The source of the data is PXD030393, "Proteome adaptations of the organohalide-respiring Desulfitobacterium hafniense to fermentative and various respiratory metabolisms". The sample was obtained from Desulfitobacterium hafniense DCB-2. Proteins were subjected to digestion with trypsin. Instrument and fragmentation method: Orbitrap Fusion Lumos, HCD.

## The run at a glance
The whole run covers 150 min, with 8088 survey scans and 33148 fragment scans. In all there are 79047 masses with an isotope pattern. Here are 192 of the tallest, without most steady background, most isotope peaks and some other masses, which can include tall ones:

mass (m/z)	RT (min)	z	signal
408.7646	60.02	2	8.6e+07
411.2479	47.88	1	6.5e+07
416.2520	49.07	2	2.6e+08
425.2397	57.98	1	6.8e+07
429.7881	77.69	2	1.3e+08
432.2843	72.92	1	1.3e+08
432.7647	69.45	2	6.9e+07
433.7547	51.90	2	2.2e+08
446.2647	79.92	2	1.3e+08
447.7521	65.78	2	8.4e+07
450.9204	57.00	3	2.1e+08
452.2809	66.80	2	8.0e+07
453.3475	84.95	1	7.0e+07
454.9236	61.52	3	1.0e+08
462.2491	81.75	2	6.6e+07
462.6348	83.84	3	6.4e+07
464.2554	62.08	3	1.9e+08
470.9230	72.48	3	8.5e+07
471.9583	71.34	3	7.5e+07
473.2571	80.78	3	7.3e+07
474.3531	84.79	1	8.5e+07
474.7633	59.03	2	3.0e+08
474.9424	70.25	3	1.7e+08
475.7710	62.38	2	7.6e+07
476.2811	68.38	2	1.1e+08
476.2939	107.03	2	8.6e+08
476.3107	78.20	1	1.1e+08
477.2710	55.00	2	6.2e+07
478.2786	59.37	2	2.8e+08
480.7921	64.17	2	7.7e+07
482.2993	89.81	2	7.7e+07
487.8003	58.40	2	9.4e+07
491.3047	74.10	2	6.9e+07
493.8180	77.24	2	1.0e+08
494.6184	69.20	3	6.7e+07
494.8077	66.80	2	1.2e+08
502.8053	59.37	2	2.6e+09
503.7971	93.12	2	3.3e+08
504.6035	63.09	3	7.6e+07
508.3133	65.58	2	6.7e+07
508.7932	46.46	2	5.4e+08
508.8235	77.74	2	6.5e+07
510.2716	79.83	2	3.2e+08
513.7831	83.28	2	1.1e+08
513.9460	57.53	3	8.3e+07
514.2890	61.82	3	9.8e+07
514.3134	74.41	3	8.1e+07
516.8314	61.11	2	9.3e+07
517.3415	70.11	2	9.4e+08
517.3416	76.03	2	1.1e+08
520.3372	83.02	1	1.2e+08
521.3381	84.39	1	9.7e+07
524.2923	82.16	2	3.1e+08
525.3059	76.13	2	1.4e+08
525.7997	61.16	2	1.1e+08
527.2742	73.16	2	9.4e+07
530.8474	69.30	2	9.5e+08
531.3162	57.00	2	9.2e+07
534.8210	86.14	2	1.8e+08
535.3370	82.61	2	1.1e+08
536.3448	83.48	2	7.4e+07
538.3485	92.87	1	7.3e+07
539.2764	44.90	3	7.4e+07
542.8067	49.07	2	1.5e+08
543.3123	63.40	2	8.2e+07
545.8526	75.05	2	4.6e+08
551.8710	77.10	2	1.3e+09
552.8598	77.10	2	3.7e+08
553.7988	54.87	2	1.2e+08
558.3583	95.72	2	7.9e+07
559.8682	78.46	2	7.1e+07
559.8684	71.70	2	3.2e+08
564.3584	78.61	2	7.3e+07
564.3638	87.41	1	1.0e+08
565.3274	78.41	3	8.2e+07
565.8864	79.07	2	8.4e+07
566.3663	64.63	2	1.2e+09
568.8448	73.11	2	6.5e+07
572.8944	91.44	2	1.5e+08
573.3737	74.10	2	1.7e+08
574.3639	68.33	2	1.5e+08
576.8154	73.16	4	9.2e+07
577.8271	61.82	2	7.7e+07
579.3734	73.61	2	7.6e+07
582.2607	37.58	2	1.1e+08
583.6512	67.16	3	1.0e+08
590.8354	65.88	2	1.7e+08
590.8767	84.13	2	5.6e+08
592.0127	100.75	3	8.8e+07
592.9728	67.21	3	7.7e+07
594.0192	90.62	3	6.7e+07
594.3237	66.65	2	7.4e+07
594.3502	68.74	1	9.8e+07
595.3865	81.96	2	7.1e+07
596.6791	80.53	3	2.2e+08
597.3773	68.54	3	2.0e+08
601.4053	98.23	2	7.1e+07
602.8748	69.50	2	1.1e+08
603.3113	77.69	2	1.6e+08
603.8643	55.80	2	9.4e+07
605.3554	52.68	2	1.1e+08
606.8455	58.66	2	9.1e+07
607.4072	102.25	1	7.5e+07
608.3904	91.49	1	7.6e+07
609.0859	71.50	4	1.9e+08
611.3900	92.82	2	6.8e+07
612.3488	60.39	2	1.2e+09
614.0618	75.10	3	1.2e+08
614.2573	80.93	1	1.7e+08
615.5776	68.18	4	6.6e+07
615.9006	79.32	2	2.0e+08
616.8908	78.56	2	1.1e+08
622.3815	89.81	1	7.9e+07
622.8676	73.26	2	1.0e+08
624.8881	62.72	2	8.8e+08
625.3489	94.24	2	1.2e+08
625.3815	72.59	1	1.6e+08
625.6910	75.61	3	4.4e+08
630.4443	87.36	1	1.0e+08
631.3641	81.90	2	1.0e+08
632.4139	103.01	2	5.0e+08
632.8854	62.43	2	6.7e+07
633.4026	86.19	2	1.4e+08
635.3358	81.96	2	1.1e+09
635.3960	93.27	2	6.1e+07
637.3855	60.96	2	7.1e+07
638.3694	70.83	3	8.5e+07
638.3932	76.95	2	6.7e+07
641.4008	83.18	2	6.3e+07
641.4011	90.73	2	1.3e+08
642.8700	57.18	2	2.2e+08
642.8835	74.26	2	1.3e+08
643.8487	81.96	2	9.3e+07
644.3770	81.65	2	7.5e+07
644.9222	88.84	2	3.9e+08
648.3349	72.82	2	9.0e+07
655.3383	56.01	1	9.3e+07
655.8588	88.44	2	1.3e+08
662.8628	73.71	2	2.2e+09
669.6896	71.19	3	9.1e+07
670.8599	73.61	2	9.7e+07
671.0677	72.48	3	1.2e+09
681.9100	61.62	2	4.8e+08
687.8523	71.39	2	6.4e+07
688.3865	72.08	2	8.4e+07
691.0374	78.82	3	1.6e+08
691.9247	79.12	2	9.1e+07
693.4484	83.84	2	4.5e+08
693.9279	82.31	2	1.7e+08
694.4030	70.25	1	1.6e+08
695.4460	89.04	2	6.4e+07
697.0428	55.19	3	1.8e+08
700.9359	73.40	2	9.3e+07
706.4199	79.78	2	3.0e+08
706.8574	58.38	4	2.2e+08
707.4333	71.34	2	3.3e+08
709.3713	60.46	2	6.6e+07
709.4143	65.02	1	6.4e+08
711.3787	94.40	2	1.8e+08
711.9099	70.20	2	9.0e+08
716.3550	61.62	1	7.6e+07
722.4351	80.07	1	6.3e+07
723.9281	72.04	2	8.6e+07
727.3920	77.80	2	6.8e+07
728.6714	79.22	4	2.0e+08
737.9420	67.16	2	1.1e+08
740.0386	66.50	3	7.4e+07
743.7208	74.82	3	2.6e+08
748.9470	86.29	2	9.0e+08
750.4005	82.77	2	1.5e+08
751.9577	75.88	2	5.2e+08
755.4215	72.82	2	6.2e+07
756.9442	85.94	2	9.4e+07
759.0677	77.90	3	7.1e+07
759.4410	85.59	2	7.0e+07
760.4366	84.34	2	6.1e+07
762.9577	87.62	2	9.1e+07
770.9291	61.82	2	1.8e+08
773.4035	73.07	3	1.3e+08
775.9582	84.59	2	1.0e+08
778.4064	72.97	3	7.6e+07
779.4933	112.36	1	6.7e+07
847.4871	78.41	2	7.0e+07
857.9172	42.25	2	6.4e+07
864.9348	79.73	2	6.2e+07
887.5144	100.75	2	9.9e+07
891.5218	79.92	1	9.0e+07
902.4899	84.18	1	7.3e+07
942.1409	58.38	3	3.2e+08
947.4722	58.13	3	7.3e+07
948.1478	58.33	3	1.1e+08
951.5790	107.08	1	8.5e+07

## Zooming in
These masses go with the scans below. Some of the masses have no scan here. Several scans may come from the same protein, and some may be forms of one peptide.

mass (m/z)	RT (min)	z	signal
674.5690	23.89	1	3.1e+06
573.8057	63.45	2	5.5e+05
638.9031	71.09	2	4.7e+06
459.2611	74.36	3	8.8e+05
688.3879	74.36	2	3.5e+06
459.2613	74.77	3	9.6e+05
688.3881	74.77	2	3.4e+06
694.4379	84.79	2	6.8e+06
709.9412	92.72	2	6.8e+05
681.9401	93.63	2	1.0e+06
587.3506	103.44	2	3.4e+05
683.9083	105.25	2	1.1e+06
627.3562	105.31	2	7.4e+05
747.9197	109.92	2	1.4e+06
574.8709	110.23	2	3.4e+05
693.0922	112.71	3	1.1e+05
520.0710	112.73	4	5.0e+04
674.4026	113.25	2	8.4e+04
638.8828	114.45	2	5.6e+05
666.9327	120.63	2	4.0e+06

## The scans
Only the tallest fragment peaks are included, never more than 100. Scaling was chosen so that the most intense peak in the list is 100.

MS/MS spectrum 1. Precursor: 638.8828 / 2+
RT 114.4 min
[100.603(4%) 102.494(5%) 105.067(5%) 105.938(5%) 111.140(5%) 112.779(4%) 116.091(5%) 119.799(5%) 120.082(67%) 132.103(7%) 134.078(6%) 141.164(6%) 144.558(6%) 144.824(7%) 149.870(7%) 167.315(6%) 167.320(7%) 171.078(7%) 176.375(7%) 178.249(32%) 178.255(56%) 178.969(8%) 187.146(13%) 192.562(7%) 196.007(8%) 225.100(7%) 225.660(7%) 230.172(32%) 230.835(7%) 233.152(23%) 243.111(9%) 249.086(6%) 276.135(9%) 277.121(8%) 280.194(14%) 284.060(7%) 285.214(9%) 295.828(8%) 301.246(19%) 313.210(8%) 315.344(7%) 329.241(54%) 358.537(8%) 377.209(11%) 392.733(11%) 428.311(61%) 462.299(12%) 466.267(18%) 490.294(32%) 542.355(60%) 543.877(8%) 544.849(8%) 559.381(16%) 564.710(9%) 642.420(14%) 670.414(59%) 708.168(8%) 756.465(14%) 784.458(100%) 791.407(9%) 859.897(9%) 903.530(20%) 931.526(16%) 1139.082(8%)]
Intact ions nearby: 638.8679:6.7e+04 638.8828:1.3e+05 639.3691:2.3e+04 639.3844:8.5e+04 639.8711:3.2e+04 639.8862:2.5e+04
Assignments:
y1 +L	132.103
y2 +T	233.152
b1 +[TMT6plex]-V	329.241
b2 +V	428.311
b3 +N	542.355
b4 +Q	670.414
b5 +N	784.458
b6 +F	931.526
a1	301.246
a4	642.420
a5	756.465
a6	903.530
internal NQ	243.111
F immonium	120.082
intact tag	230.172
Hits:
1. [TMT6plex]-VVNQNFLTL - 99%

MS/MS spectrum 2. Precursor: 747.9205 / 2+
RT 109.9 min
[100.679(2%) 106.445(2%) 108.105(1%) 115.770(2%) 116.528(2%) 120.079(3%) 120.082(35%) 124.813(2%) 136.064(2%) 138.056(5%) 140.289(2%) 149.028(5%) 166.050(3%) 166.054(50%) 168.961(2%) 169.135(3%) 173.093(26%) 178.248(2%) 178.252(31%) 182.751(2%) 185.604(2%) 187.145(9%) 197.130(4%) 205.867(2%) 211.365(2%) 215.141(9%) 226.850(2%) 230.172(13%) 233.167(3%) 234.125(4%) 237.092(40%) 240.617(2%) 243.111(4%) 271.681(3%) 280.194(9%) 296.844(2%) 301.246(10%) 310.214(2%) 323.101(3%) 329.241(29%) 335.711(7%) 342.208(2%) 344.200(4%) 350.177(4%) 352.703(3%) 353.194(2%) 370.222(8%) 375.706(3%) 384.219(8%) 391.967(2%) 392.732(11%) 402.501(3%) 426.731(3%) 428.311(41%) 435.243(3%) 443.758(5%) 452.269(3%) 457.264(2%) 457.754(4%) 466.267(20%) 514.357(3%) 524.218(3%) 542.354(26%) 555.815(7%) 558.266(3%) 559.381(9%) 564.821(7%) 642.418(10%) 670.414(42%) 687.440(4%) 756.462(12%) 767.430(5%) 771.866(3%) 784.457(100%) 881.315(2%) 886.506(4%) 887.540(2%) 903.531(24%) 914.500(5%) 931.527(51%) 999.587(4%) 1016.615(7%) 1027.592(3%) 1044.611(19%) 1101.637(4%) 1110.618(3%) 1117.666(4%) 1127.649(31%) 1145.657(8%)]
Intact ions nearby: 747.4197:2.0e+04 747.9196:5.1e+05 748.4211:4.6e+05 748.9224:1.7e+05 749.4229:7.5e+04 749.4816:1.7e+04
Compared with scan 1, the neutral mass is about 218.08 Da heavier. The peaks in common include that scan's b1, b2, b3, b4, b5 and b6. Shifted by that mass: that scan's y1 to 350.177 (y3 here).
Assignments:
y1 +M[Oxidation]	166.054
y2 +A	237.092
y3 +L	350.177
b1 +[TMT6plex]-V	329.241
b2 +V	428.311
b3 +N	542.354
b4 +Q	670.414
b5 +N	784.457
b6 +F	931.527
b7 +L	1044.611
b8 +T	1145.657
y2-CH4SO	173.093
b5-NH3	767.430
b6-NH3	914.500
b7-NH3	1027.592
b8-H2O	1127.649
a1	301.246
a3	514.357
a4	642.418
a5	756.462
a6	903.531
a7	1016.615
a8	1117.666
internal LT-CO	187.145
internal LT-H2O	197.130
internal LT	215.141
internal NQ	243.111
F immonium	120.082
intact tag	230.172
Hits:
1. [TMT6plex]-VVNQNFLTLAM[Oxidation] - 99%

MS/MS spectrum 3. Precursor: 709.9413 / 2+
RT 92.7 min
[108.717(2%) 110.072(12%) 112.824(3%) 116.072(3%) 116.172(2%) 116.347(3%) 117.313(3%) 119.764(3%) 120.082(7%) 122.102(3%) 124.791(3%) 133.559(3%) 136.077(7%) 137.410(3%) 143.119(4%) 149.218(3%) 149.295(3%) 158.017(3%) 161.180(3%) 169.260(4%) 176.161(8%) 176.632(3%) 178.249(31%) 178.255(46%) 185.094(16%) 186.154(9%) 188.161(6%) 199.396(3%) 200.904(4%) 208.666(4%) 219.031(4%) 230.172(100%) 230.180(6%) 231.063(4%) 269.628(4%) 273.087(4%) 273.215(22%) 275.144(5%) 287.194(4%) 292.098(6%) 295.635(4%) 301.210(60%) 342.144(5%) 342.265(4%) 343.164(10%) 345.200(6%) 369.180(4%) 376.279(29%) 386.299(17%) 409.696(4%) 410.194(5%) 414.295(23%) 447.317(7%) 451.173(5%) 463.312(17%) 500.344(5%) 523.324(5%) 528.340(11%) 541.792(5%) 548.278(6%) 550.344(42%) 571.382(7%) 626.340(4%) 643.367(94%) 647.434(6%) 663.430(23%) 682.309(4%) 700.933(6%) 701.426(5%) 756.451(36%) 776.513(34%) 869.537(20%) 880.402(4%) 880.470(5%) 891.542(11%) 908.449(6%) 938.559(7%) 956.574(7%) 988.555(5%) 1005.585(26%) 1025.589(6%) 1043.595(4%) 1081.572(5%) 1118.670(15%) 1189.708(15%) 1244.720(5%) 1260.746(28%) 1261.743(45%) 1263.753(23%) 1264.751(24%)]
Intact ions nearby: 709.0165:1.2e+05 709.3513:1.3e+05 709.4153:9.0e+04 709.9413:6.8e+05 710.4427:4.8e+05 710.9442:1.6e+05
Assignments:
y1 +K[TMT6plex]	376.279
y2 +S	463.312
y3 +S	550.344
y4 +L	663.430
y5 +L	776.513
y6 +D	891.542
y7 +N	1005.585
y8 +I	1118.670
b1 +[TMT6plex]-A	301.210
b2 +I	414.295
b3 +N	528.340
b4 +D	643.367
b5 +L	756.451
b6 +L	869.537
b7 +S	956.574
b8 +S	1043.595
y7-NH3	988.555
b4-NH3	626.340
b7-H2O	938.559
b8-H2O	1025.589
a1	273.215
a2	386.299
a3	500.344
p-H2O^2	700.933
p-NH3^2	701.426
internal IND	343.164
intact tag	230.172
Hits:
1. [TMT6plex]-AINDLLSSK[TMT6plex] - 99%

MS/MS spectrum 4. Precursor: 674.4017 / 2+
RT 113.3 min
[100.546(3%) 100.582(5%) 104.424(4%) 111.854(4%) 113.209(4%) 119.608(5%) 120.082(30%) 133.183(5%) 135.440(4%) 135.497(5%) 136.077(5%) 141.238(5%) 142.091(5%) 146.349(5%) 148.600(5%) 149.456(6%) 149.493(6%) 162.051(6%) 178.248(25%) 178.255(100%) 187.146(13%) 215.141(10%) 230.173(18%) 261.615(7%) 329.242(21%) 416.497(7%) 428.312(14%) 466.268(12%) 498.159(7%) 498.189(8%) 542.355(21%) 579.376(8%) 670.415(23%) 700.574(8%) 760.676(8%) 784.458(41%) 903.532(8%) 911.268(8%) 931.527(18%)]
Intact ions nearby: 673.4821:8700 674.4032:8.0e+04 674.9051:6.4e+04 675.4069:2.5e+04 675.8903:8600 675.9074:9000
Relative to scan 1, the neutral mass is about 71.04 Da heavier. Recurring here: scan 1's b1, b2, b3, b4, b5 and b6.
Assignments:
b1 +[TMT6plex]-V	329.242
b2 +V	428.312
b3 +N	542.355
b4 +Q	670.415
b5 +N	784.458
b6 +F	931.527
a6	903.532
F immonium	120.082
intact tag	230.173
Hits:
1. [TMT6plex]-VVNQNFLTLA - 99%

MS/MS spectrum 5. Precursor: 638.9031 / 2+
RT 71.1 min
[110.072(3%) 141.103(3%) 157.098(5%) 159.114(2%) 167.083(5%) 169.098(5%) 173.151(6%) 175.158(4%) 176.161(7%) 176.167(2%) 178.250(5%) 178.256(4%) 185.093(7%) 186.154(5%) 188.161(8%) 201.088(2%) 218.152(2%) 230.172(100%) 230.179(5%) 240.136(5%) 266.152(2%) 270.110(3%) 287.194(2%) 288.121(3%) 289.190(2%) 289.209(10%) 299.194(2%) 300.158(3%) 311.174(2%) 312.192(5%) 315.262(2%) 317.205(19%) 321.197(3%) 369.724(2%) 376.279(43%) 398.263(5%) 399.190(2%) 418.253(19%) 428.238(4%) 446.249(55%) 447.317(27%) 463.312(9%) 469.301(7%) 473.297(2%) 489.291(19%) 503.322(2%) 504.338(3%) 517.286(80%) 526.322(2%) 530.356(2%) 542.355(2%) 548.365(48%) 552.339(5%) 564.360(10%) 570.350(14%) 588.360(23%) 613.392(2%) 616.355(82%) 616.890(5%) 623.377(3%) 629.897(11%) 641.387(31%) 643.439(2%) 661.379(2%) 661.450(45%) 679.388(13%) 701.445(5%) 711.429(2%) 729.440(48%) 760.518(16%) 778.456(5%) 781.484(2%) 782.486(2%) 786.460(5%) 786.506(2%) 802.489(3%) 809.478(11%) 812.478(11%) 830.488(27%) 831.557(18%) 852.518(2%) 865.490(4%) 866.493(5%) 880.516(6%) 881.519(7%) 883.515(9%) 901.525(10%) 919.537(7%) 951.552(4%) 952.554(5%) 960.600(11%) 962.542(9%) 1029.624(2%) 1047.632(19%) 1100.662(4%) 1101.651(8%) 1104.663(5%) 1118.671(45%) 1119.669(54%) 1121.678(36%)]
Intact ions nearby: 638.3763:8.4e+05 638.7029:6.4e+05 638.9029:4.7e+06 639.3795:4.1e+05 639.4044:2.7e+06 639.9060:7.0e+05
Assignments:
y1 +K[TMT6plex]	376.279
y2 +A	447.317
y3 +T	548.365
y4 +L	661.450
y5 +V	760.518
y6 +A	831.557
y7 +E	960.600
b1 +[TMT6plex]-S	317.205
b2 +E	446.249
b3 +A	517.286
b4 +V	616.355
b5 +L	729.440
b6 +T	830.488
b7 +A	901.525
y3-H2O	530.356
y4-H2O	643.439
b2-H2O	428.238
b5-H2O	711.429
b6-H2O	812.478
b7-H2O	883.515
a1	289.209
a2	418.253
a3	489.291
a4	588.360
a5	701.445
a6	802.489
p-H2O^2	629.897
internal EA	201.088
internal EAV	300.158
intact tag	230.172
Hits:
1. [TMT6plex]-SEAVLTAK[TMT6plex] - 99%

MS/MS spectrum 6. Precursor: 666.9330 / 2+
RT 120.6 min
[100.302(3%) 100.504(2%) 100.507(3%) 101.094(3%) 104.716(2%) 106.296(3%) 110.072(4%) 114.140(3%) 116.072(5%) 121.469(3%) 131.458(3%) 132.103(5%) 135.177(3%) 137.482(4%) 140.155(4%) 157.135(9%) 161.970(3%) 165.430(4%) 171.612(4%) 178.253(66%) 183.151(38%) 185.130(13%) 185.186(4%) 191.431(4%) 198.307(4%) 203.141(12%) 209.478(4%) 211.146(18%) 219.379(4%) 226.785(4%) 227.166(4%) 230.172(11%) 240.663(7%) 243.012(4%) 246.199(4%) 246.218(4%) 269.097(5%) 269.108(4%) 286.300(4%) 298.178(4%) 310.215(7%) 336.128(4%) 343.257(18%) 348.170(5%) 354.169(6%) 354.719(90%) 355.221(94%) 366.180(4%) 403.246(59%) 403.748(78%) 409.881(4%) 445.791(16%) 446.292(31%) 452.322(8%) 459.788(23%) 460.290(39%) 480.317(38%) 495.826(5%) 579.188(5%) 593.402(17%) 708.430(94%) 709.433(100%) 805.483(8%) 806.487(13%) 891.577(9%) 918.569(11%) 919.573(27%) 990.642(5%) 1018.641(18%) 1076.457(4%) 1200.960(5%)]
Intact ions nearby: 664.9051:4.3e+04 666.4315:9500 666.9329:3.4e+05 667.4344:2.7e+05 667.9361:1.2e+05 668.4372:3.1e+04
Assignments:
y1 +L	132.103
y2 +A	203.141
b1 +[TMT6plex]-I	343.257
b2 +H	480.317
b3 +I	593.402
b4 +D	708.430
b5 +P	805.483
b5^2	403.246
b6 +L	918.569
b6^2	459.788
y2-H2O	185.130
a2	452.322
internal PLV	310.215
internal HID	366.180
H immonium	110.072
intact tag	230.172
Hits:
1. [TMT6plex]-IHIDPLVIAL - 80%
2. [TMT6plex]-IHLDPLVLAL - 15%
Leucine and isoleucine cannot be told apart here.

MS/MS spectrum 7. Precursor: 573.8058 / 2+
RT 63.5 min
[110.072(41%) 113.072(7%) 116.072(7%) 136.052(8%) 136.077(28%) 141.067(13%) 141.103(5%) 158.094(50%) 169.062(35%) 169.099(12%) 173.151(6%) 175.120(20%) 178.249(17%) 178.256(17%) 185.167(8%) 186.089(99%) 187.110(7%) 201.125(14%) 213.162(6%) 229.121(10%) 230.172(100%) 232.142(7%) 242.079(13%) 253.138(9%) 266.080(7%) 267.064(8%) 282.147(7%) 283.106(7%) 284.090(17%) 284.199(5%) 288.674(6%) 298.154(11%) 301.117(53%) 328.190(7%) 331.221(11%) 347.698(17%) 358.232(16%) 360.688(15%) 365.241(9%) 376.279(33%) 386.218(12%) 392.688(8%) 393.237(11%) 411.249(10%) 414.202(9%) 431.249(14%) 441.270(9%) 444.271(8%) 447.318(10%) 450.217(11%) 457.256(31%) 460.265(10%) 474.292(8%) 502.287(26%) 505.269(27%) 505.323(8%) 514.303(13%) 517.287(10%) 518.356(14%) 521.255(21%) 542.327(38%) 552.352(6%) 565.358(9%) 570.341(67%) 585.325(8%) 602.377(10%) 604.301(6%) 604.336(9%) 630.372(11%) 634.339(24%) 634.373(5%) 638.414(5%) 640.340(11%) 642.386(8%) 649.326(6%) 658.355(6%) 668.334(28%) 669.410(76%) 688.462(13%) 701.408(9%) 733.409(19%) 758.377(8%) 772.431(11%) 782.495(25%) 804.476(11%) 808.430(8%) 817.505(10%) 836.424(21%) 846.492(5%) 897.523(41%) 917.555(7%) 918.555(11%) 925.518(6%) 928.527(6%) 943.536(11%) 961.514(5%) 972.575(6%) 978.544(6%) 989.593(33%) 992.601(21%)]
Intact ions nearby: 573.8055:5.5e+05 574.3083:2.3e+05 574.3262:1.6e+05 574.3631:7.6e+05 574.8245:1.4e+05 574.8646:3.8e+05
Assignments:
y1 +R	175.120
y2 +G	232.142
y4 +AM[Oxidation]	450.217
y5 +A	521.255
y6 +I	634.339
y7 +V	733.409
y8 +I	846.492
y9 +D	961.514
b2 +NA	186.089
b3 +D	301.117
b4 +I	414.202
y4-CH4SO	386.218
y5-CH4SO	457.256
y6-CH4SO	570.341
y7-CH4SO	669.410
y8-CH4SO	782.495
y9-CH4SO	897.523
b2-NH3	169.062
b3-H2O	283.106
b3-NH3	284.090
a2	158.094
internal VIA	284.199
internal DIV	328.190
Hits:
1. NADIVIAAM[Oxidation]GR - 99%

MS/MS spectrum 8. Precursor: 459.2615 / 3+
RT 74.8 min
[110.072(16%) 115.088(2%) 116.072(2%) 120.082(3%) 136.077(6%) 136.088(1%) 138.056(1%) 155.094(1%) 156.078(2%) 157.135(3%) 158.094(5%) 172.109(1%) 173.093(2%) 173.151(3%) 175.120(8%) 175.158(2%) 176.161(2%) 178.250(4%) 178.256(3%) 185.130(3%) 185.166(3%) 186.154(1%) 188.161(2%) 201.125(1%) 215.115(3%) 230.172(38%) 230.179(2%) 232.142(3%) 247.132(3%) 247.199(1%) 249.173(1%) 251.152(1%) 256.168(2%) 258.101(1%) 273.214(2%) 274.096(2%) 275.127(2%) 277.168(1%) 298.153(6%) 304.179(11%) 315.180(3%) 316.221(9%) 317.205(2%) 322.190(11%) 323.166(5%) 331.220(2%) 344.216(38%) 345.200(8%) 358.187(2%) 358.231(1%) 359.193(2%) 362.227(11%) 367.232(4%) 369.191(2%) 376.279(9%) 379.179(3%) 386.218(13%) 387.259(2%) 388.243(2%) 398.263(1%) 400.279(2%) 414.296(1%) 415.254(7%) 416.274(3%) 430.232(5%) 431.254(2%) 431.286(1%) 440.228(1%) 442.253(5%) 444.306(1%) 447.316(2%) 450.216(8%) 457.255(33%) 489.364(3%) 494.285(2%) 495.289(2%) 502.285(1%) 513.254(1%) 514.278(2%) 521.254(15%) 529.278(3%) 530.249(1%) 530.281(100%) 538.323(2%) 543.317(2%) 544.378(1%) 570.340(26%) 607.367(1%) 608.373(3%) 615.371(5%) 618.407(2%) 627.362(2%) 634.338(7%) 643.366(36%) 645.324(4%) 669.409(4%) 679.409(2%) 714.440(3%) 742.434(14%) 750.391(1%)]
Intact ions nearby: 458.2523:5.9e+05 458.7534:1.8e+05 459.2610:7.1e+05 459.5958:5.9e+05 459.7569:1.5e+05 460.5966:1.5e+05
Against scan 7, this peptide measures about 229.17 Da heavier. The peaks in common include that scan's y1, y2, y4, y5 and y6. Moved by the same mass: that scan's b2 to 415.254, b3 to 530.281, b4 to 643.366.
Assignments:
y1 +R	175.120
y2 +G	232.142
y3 +M[Oxidation]	379.179
y4 +A	450.216
y5 +A	521.254
y6 +I	634.338
b1 +[TMT6plex]-N	344.216
b2 +A	415.254
b3 +D	530.281
b4 +I	643.366
b5 +V	742.434
y1-NH3	158.094
y2-NH3	215.115
y3-CH4SO	315.180
y4-CH4SO	386.218
y5-CH4SO	457.255
y6-CH4SO	570.340
y7-CH4SO	669.409
b3-NH3	513.254
a1	316.221
a2	387.259
a3	502.285
a4	615.371
a5	714.440
internal IA-CO	157.135
internal IA	185.130
internal IAA	256.168
intact tag	230.172
Hits:
1. [TMT6plex]-NADIVIAAM[Oxidation]GR - 99%

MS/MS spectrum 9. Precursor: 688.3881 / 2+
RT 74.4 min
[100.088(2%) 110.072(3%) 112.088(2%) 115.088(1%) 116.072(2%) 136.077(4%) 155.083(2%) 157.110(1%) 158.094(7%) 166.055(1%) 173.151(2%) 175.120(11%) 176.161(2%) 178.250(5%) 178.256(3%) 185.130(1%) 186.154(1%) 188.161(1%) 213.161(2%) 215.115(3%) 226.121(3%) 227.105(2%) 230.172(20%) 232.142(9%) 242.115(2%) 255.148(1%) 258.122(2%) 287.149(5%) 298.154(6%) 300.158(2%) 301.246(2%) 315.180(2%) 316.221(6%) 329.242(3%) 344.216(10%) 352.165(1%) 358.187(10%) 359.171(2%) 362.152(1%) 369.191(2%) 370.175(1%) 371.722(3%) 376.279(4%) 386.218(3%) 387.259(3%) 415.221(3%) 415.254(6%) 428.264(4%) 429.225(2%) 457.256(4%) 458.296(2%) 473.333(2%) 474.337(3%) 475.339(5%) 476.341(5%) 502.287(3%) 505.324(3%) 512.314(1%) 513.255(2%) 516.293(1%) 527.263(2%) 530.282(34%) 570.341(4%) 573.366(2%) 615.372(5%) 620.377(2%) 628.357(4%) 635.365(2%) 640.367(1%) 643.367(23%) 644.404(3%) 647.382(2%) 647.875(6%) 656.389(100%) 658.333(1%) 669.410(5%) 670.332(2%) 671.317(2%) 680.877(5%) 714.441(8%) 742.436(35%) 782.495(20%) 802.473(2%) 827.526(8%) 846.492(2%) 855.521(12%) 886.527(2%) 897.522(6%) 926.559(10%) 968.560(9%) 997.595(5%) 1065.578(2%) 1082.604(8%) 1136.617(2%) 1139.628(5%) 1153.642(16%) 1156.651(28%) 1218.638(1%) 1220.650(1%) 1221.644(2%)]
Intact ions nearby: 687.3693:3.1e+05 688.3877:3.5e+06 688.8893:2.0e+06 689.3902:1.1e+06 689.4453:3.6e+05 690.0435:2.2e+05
Same neutral mass as scan 8, at another charge and at about the same time. Recurring here: scan 8's b1, b2, b3, b4, b5, y1 and y2.
Assignments:
y1 +R	175.120
y2 +G	232.142
y8	846.492
b1 +[TMT6plex]-N	344.216
b2 +A	415.254
b3 +D	530.282
b4 +I	643.367
b5 +V	742.436
b6 +I	855.521
b7 +A	926.559
b8 +A	997.595
y1-H2O	157.110
y1-NH3	158.094
y2-NH3	215.115
y3-CH4SO	315.180
y3-NH3	362.152
y4-CH4SO	386.218
y5-CH4SO	457.256
y6-CH4SO	570.341
y7-CH4SO	669.410
y8-CH4SO	782.495
y9-CH4SO	897.522
y10-CH4SO	968.560
b3-NH3	513.255
a1	316.221
a2	387.259
a3	502.287
a4	615.372
a5	714.441
a6	827.526
p-CH4SO^2	656.389
internal ADI	300.158
R-NH3 immonium	112.088
intact tag	230.172
Hits:
1. [TMT6plex]-NADIVIAAM[Oxidation]GR - 99%

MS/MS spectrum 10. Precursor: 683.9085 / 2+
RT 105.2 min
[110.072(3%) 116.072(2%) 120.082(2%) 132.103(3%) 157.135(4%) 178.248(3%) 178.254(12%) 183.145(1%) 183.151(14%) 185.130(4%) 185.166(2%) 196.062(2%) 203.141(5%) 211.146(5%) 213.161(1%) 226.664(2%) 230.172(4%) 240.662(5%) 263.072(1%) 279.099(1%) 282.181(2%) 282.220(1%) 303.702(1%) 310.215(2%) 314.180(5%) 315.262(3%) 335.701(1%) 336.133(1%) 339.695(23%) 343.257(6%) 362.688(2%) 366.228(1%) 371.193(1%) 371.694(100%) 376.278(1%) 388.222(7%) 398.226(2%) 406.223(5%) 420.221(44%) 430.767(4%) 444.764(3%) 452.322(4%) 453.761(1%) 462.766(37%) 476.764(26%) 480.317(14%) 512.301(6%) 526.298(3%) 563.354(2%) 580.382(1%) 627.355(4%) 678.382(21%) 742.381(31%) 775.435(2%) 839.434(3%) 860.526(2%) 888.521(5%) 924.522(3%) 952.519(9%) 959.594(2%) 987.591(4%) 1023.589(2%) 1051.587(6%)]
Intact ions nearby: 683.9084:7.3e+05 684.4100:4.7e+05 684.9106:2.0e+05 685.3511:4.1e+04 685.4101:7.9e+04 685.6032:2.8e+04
Assignments:
y1 +L	132.103
y2 +A	203.141
b1 +[TMT6plex]-I	343.257
b2 +H	480.317
b3 +M[Oxidation]	627.355
b4 +D	742.381
b5 +P	839.434
b5^2	420.221
b6 +L	952.519
b6^2	476.764
b7 +V	1051.587
b7^2	526.298
y2-H2O	185.130
b3-CH4SO	563.354
b4-CH4SO	678.382
b5-CH4SO	775.435
b6-CH4SO	888.521
b7-CH4SO	987.591
a1	315.262
a2	452.322
a6	924.522
a7	1023.589
internal PLV	310.215
H immonium	110.072
intact tag	230.172
Hits:
1. [TMT6plex]-IHM[Oxidation]DPLVIAL - 99%

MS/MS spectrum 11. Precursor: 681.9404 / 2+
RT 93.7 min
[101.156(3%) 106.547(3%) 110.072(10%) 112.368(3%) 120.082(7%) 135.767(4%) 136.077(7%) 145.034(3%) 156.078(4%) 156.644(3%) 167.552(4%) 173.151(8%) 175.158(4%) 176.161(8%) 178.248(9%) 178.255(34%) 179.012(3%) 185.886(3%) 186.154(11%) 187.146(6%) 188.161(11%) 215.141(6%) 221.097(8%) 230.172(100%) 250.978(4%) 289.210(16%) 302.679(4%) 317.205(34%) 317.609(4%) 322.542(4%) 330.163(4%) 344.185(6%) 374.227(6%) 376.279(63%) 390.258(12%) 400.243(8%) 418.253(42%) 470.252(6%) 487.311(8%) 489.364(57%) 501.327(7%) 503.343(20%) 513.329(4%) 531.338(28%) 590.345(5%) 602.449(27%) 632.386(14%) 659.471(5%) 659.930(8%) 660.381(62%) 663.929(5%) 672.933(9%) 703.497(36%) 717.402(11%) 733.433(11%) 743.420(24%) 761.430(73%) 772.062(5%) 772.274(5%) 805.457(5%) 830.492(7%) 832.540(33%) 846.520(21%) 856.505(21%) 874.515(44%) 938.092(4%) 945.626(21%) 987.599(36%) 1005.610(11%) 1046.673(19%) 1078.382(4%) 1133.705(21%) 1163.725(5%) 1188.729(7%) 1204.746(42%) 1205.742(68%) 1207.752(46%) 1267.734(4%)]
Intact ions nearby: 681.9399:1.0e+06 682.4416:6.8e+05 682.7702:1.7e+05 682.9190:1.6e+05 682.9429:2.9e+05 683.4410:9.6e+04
Assignments:
y1 +K[TMT6plex]	376.279
y2 +L	489.364
y3 +I	602.449
y4 +T	703.497
y5 +E	832.540
y6 +L	945.626
y7 +T	1046.673
b1 +[TMT6plex]-S	317.205
b2 +T	418.253
b3 +L	531.338
b4 +E	660.381
b5 +T	761.430
b6 +I	874.515
b7 +L	987.599
b2-H2O	400.243
b3-H2O	513.329
b5-H2O	743.420
b6-H2O	856.505
a1	289.210
a2	390.258
a3	503.343
a4	632.386
a5	733.433
a6	846.520
p-H2O^2	672.933
internal TL-CO	187.146
internal TL	215.141
internal TLE	344.185
intact tag	230.172
Hits:
1. [TMT6plex]-STLETILK[TMT6plex] - 99%

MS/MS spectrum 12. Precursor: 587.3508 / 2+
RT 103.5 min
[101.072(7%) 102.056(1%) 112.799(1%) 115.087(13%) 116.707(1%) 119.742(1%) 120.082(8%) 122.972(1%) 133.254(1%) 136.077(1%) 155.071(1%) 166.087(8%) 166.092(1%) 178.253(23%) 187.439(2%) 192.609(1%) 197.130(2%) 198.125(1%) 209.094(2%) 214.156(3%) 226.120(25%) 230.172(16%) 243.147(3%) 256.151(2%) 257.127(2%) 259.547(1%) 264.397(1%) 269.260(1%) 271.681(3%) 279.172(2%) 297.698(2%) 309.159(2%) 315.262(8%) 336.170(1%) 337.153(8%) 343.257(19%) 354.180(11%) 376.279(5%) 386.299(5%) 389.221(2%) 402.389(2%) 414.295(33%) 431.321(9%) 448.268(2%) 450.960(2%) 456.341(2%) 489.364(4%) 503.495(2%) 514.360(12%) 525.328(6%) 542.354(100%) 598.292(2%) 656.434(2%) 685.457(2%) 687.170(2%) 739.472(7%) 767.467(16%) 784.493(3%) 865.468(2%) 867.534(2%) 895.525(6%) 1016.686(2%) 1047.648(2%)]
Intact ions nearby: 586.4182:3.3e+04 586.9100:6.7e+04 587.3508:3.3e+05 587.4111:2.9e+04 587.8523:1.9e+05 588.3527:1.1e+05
Assignments:
y1 +F	166.087
y2 +L	279.172
b1 +[TMT6plex]-L	343.257
b2 +A	414.295
b3 +Q	542.354
b5 +PQ	767.467
b6 +Q	895.525
y3-H2O	389.221
b3-NH3	525.328
a1	315.262
a2	386.299
a3	514.360
a5	739.472
a6	867.534
internal QP-CO	198.125
internal QP	226.120
internal QQ	257.127
internal QPQ	354.180
Q immonium	101.072
F immonium	120.082
intact tag	230.172
Hits:
1. [TMT6plex]-LAQPQQLF - 99%

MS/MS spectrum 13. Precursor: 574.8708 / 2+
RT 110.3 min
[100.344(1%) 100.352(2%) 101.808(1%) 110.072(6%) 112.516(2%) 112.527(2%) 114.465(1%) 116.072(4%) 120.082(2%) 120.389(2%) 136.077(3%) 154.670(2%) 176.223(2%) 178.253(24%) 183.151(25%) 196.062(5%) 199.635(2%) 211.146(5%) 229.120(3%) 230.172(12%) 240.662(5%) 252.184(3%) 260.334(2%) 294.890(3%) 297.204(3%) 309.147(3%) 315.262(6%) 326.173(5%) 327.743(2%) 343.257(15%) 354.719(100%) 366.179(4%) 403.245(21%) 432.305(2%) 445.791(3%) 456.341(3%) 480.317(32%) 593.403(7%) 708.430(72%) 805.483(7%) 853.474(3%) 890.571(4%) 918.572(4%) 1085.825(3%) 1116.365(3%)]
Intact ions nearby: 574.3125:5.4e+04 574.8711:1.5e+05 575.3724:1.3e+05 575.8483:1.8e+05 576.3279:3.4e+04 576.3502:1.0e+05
Assignments:
b1 +[TMT6plex]-I	343.257
b2 +H	480.317
b3 +I	593.403
b4 +D	708.430
b4^2	354.719
b5 +P	805.483
b5^2	403.245
b6 +L	918.572
a1	315.262
a6	890.571
internal PL-CO	183.151
internal PL	211.146
internal ID	229.120
internal IDP	326.173
internal HID	366.179
H immonium	110.072
intact tag	230.172
Hits:
1. [TMT6plex]-IHIDPLVI - 80%
2. [TMT6plex]-IHLDPLVL - 15%
Leucine and isoleucine cannot be told apart here.

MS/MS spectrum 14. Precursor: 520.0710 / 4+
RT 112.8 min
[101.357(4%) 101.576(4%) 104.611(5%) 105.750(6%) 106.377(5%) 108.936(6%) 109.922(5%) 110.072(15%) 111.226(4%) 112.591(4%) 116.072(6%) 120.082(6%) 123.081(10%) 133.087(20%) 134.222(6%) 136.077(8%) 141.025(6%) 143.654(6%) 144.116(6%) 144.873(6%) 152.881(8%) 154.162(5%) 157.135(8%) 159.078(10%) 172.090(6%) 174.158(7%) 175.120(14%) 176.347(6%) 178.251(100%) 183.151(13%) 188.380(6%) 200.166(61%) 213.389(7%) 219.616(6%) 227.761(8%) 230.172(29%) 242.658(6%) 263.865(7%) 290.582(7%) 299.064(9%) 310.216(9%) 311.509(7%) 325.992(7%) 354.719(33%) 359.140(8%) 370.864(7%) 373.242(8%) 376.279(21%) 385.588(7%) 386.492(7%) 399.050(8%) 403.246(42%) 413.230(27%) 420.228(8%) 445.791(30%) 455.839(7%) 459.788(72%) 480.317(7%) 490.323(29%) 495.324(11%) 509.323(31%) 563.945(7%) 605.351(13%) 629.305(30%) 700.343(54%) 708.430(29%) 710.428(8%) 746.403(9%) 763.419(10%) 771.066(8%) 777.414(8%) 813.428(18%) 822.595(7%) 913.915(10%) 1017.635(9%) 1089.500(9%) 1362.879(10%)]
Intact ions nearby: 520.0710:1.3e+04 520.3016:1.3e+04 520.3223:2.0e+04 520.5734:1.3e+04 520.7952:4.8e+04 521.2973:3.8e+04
Assignments:
y1 +K[TMT6plex]	376.279
y2 +N	490.323
y3 +D	605.351
y5 +SA	763.419
b2 +[TMT6plex]-IH	480.317
b4 +LD	708.430
b4^2	354.719
b5^2 +P	403.246
b6^2 +L	459.788
b7 +V	1017.635
b7^2	509.323
internal PLV	310.216
H immonium	110.072
intact tag	230.172
Hits:
1. [TMT6plex]-IHLDPLVLALSADNK[TMT6plex] - 99%

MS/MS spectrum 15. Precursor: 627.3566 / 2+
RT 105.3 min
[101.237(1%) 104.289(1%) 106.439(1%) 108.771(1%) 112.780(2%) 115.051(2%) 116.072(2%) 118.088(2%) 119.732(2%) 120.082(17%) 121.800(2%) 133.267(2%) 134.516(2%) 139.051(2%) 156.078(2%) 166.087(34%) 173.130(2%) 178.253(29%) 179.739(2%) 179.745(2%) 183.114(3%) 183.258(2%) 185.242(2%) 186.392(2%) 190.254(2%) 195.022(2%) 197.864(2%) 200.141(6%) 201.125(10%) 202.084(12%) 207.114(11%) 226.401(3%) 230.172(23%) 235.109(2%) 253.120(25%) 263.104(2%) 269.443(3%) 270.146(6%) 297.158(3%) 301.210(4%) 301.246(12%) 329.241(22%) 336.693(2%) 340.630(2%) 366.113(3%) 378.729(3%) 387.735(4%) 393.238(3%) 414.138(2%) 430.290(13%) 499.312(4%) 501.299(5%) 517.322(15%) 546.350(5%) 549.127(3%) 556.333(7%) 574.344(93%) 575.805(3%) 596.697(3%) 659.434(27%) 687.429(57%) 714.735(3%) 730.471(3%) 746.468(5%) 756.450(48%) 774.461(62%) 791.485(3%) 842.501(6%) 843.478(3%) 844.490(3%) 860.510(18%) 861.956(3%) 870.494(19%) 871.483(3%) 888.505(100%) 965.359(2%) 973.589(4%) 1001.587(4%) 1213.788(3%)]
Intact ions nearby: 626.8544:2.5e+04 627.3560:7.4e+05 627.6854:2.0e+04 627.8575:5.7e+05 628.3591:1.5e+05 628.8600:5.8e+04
Assignments:
y1 +F	166.087
y2 +S	253.120
b1 +[TMT6plex]-V	329.241
b2 +T	430.290
b3 +S	517.322
b4 +G	574.344
b5 +L	687.429
b6 +S	774.461
b7 +N	888.505
b8 +I	1001.587
y2-H2O	235.109
b3-H2O	499.312
b4-H2O	556.333
b6-H2O	756.450
b7-H2O	870.494
b7-NH3	871.483
a1	301.246
a4	546.350
a5	659.434
a6	746.468
a7	860.510
a8	973.589
internal LS-CO	173.130
internal LS-H2O	183.114
internal LS	201.125
internal SN	202.084
F immonium	120.082
intact tag	230.172
Hits:
1. [TMT6plex]-VTSGLSNISF - 99%

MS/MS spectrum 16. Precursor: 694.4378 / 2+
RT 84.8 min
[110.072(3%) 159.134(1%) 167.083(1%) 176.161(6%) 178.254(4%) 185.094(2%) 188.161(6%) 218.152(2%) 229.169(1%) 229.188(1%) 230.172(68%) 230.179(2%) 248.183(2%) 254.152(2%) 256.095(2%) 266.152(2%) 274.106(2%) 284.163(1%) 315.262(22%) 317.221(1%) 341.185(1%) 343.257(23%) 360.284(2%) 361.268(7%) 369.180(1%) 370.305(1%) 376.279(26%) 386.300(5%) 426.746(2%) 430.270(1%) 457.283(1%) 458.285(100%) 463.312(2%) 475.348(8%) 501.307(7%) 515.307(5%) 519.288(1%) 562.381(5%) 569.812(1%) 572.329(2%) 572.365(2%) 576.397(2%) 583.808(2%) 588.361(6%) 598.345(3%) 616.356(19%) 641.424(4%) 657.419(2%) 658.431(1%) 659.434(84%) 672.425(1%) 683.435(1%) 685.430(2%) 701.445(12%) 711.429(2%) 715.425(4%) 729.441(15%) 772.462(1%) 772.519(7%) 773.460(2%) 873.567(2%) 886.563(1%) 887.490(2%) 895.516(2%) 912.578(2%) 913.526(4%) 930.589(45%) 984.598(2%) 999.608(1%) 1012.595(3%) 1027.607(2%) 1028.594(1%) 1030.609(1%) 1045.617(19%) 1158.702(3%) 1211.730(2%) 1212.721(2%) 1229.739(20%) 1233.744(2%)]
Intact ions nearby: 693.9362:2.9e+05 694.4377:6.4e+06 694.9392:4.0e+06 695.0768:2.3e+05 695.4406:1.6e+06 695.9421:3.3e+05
Assignments:
y1 +K[TMT6plex]	376.279
y2 +V	475.348
y3 +S	562.381
y4 +P	659.434
y5 +I	772.519
y6 +T	873.567
y7 +G	930.589
y8 +N[Deamidated]	1045.617
b1 +[TMT6plex]-I	343.257
b2 +N[Deamidated]	458.285
b3 +G	515.307
b4 +T	616.356
b5 +I	729.441
b7 +PS	913.526
b8 +V	1012.595
y4-H2O	641.424
y7-H2O	912.578
y7-NH3^2	457.283
y8-H2O	1027.607
y8-NH3	1028.594
b4-H2O	598.345
b5-H2O	711.429
b7-H2O	895.516
a1	315.262
a4	588.361
a5	701.445
a8	984.598
p-H2O^2	685.430
internal PS-H2O	167.083
internal PS	185.094
internal N[Deamidated]GT-H2O	256.095
internal PSV-H2O	266.152
internal N[Deamidated]GT	274.106
internal PSV	284.163
intact tag	230.172
Hits:
1. [TMT6plex]-IN[Deamidated]GTIPSVK[TMT6plex] - 99%

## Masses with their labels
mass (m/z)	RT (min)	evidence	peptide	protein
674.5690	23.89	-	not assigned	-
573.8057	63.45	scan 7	NADIVIAAM[Oxidation]GR	folD
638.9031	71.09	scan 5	[TMT6plex]-SEAVLTAK[TMT6plex]	Flagellar protein FliL (B8FTR0)
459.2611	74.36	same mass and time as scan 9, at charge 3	[TMT6plex]-NADIVIAAM[Oxidation]GR	folD
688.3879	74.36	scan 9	[TMT6plex]-NADIVIAAM[Oxidation]GR	folD
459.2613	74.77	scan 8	[TMT6plex]-NADIVIAAM[Oxidation]GR	folD
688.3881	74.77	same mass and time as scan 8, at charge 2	[TMT6plex]-NADIVIAAM[Oxidation]GR	folD
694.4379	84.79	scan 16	[TMT6plex]-IN[Deamidated]GTIPSVK[TMT6plex]	Dihydropteroate synthase DHPS (B8FW00)
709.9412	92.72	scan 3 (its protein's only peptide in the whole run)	[TMT6plex]-AINDLLSSK[TMT6plex]	Arsenical resistance operon trans-acting repressor ArsD (B8G133) (rests on one peptide)
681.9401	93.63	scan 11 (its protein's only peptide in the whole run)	[TMT6plex]-STLETILK[TMT6plex]	Alkyl hydroperoxide reductase/ Thiol specific antioxidant/ Mal allergen (B8FSV3) (rests on one peptide)
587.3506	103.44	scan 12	[TMT6plex]-LAQPQQLF	prfC
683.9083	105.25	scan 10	[TMT6plex]-IHM[Oxidation]DPLVIAL	a variant or close relative of Dihydropteroate synthase DHPS (B8FW00)
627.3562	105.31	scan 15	[TMT6plex]-VTSGLSNISF	Dihydropteroate synthase DHPS (B8FW00)
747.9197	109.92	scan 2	[TMT6plex]-VVNQNFLTLAM[Oxidation]	Dihydropteroate synthase DHPS (B8FW00)
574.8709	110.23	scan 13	[TMT6plex]-IHIDPLVI (I or L uncertain)	Dihydropteroate synthase DHPS (B8FW00)
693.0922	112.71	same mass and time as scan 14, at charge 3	[TMT6plex]-IHLDPLVLALSADNK[TMT6plex]	a variant or close relative of Dihydropteroate synthase DHPS (B8FW00)
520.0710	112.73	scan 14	[TMT6plex]-IHLDPLVLALSADNK[TMT6plex]	a variant or close relative of Dihydropteroate synthase DHPS (B8FW00)
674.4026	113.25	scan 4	[TMT6plex]-VVNQNFLTLA	Dihydropteroate synthase DHPS (B8FW00)
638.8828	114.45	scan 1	[TMT6plex]-VVNQNFLTL	Dihydropteroate synthase DHPS (B8FW00)
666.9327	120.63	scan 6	[TMT6plex]-IHIDPLVIAL (I or L uncertain)	Dihydropteroate synthase DHPS (B8FW00)

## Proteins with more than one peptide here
- Scans 1, 2, 4, 6, 10, 13, 14, 15 and 16: 9 peptides of Dihydropteroate synthase DHPS (Dhaf_0722, B8FW00) or of its close relatives.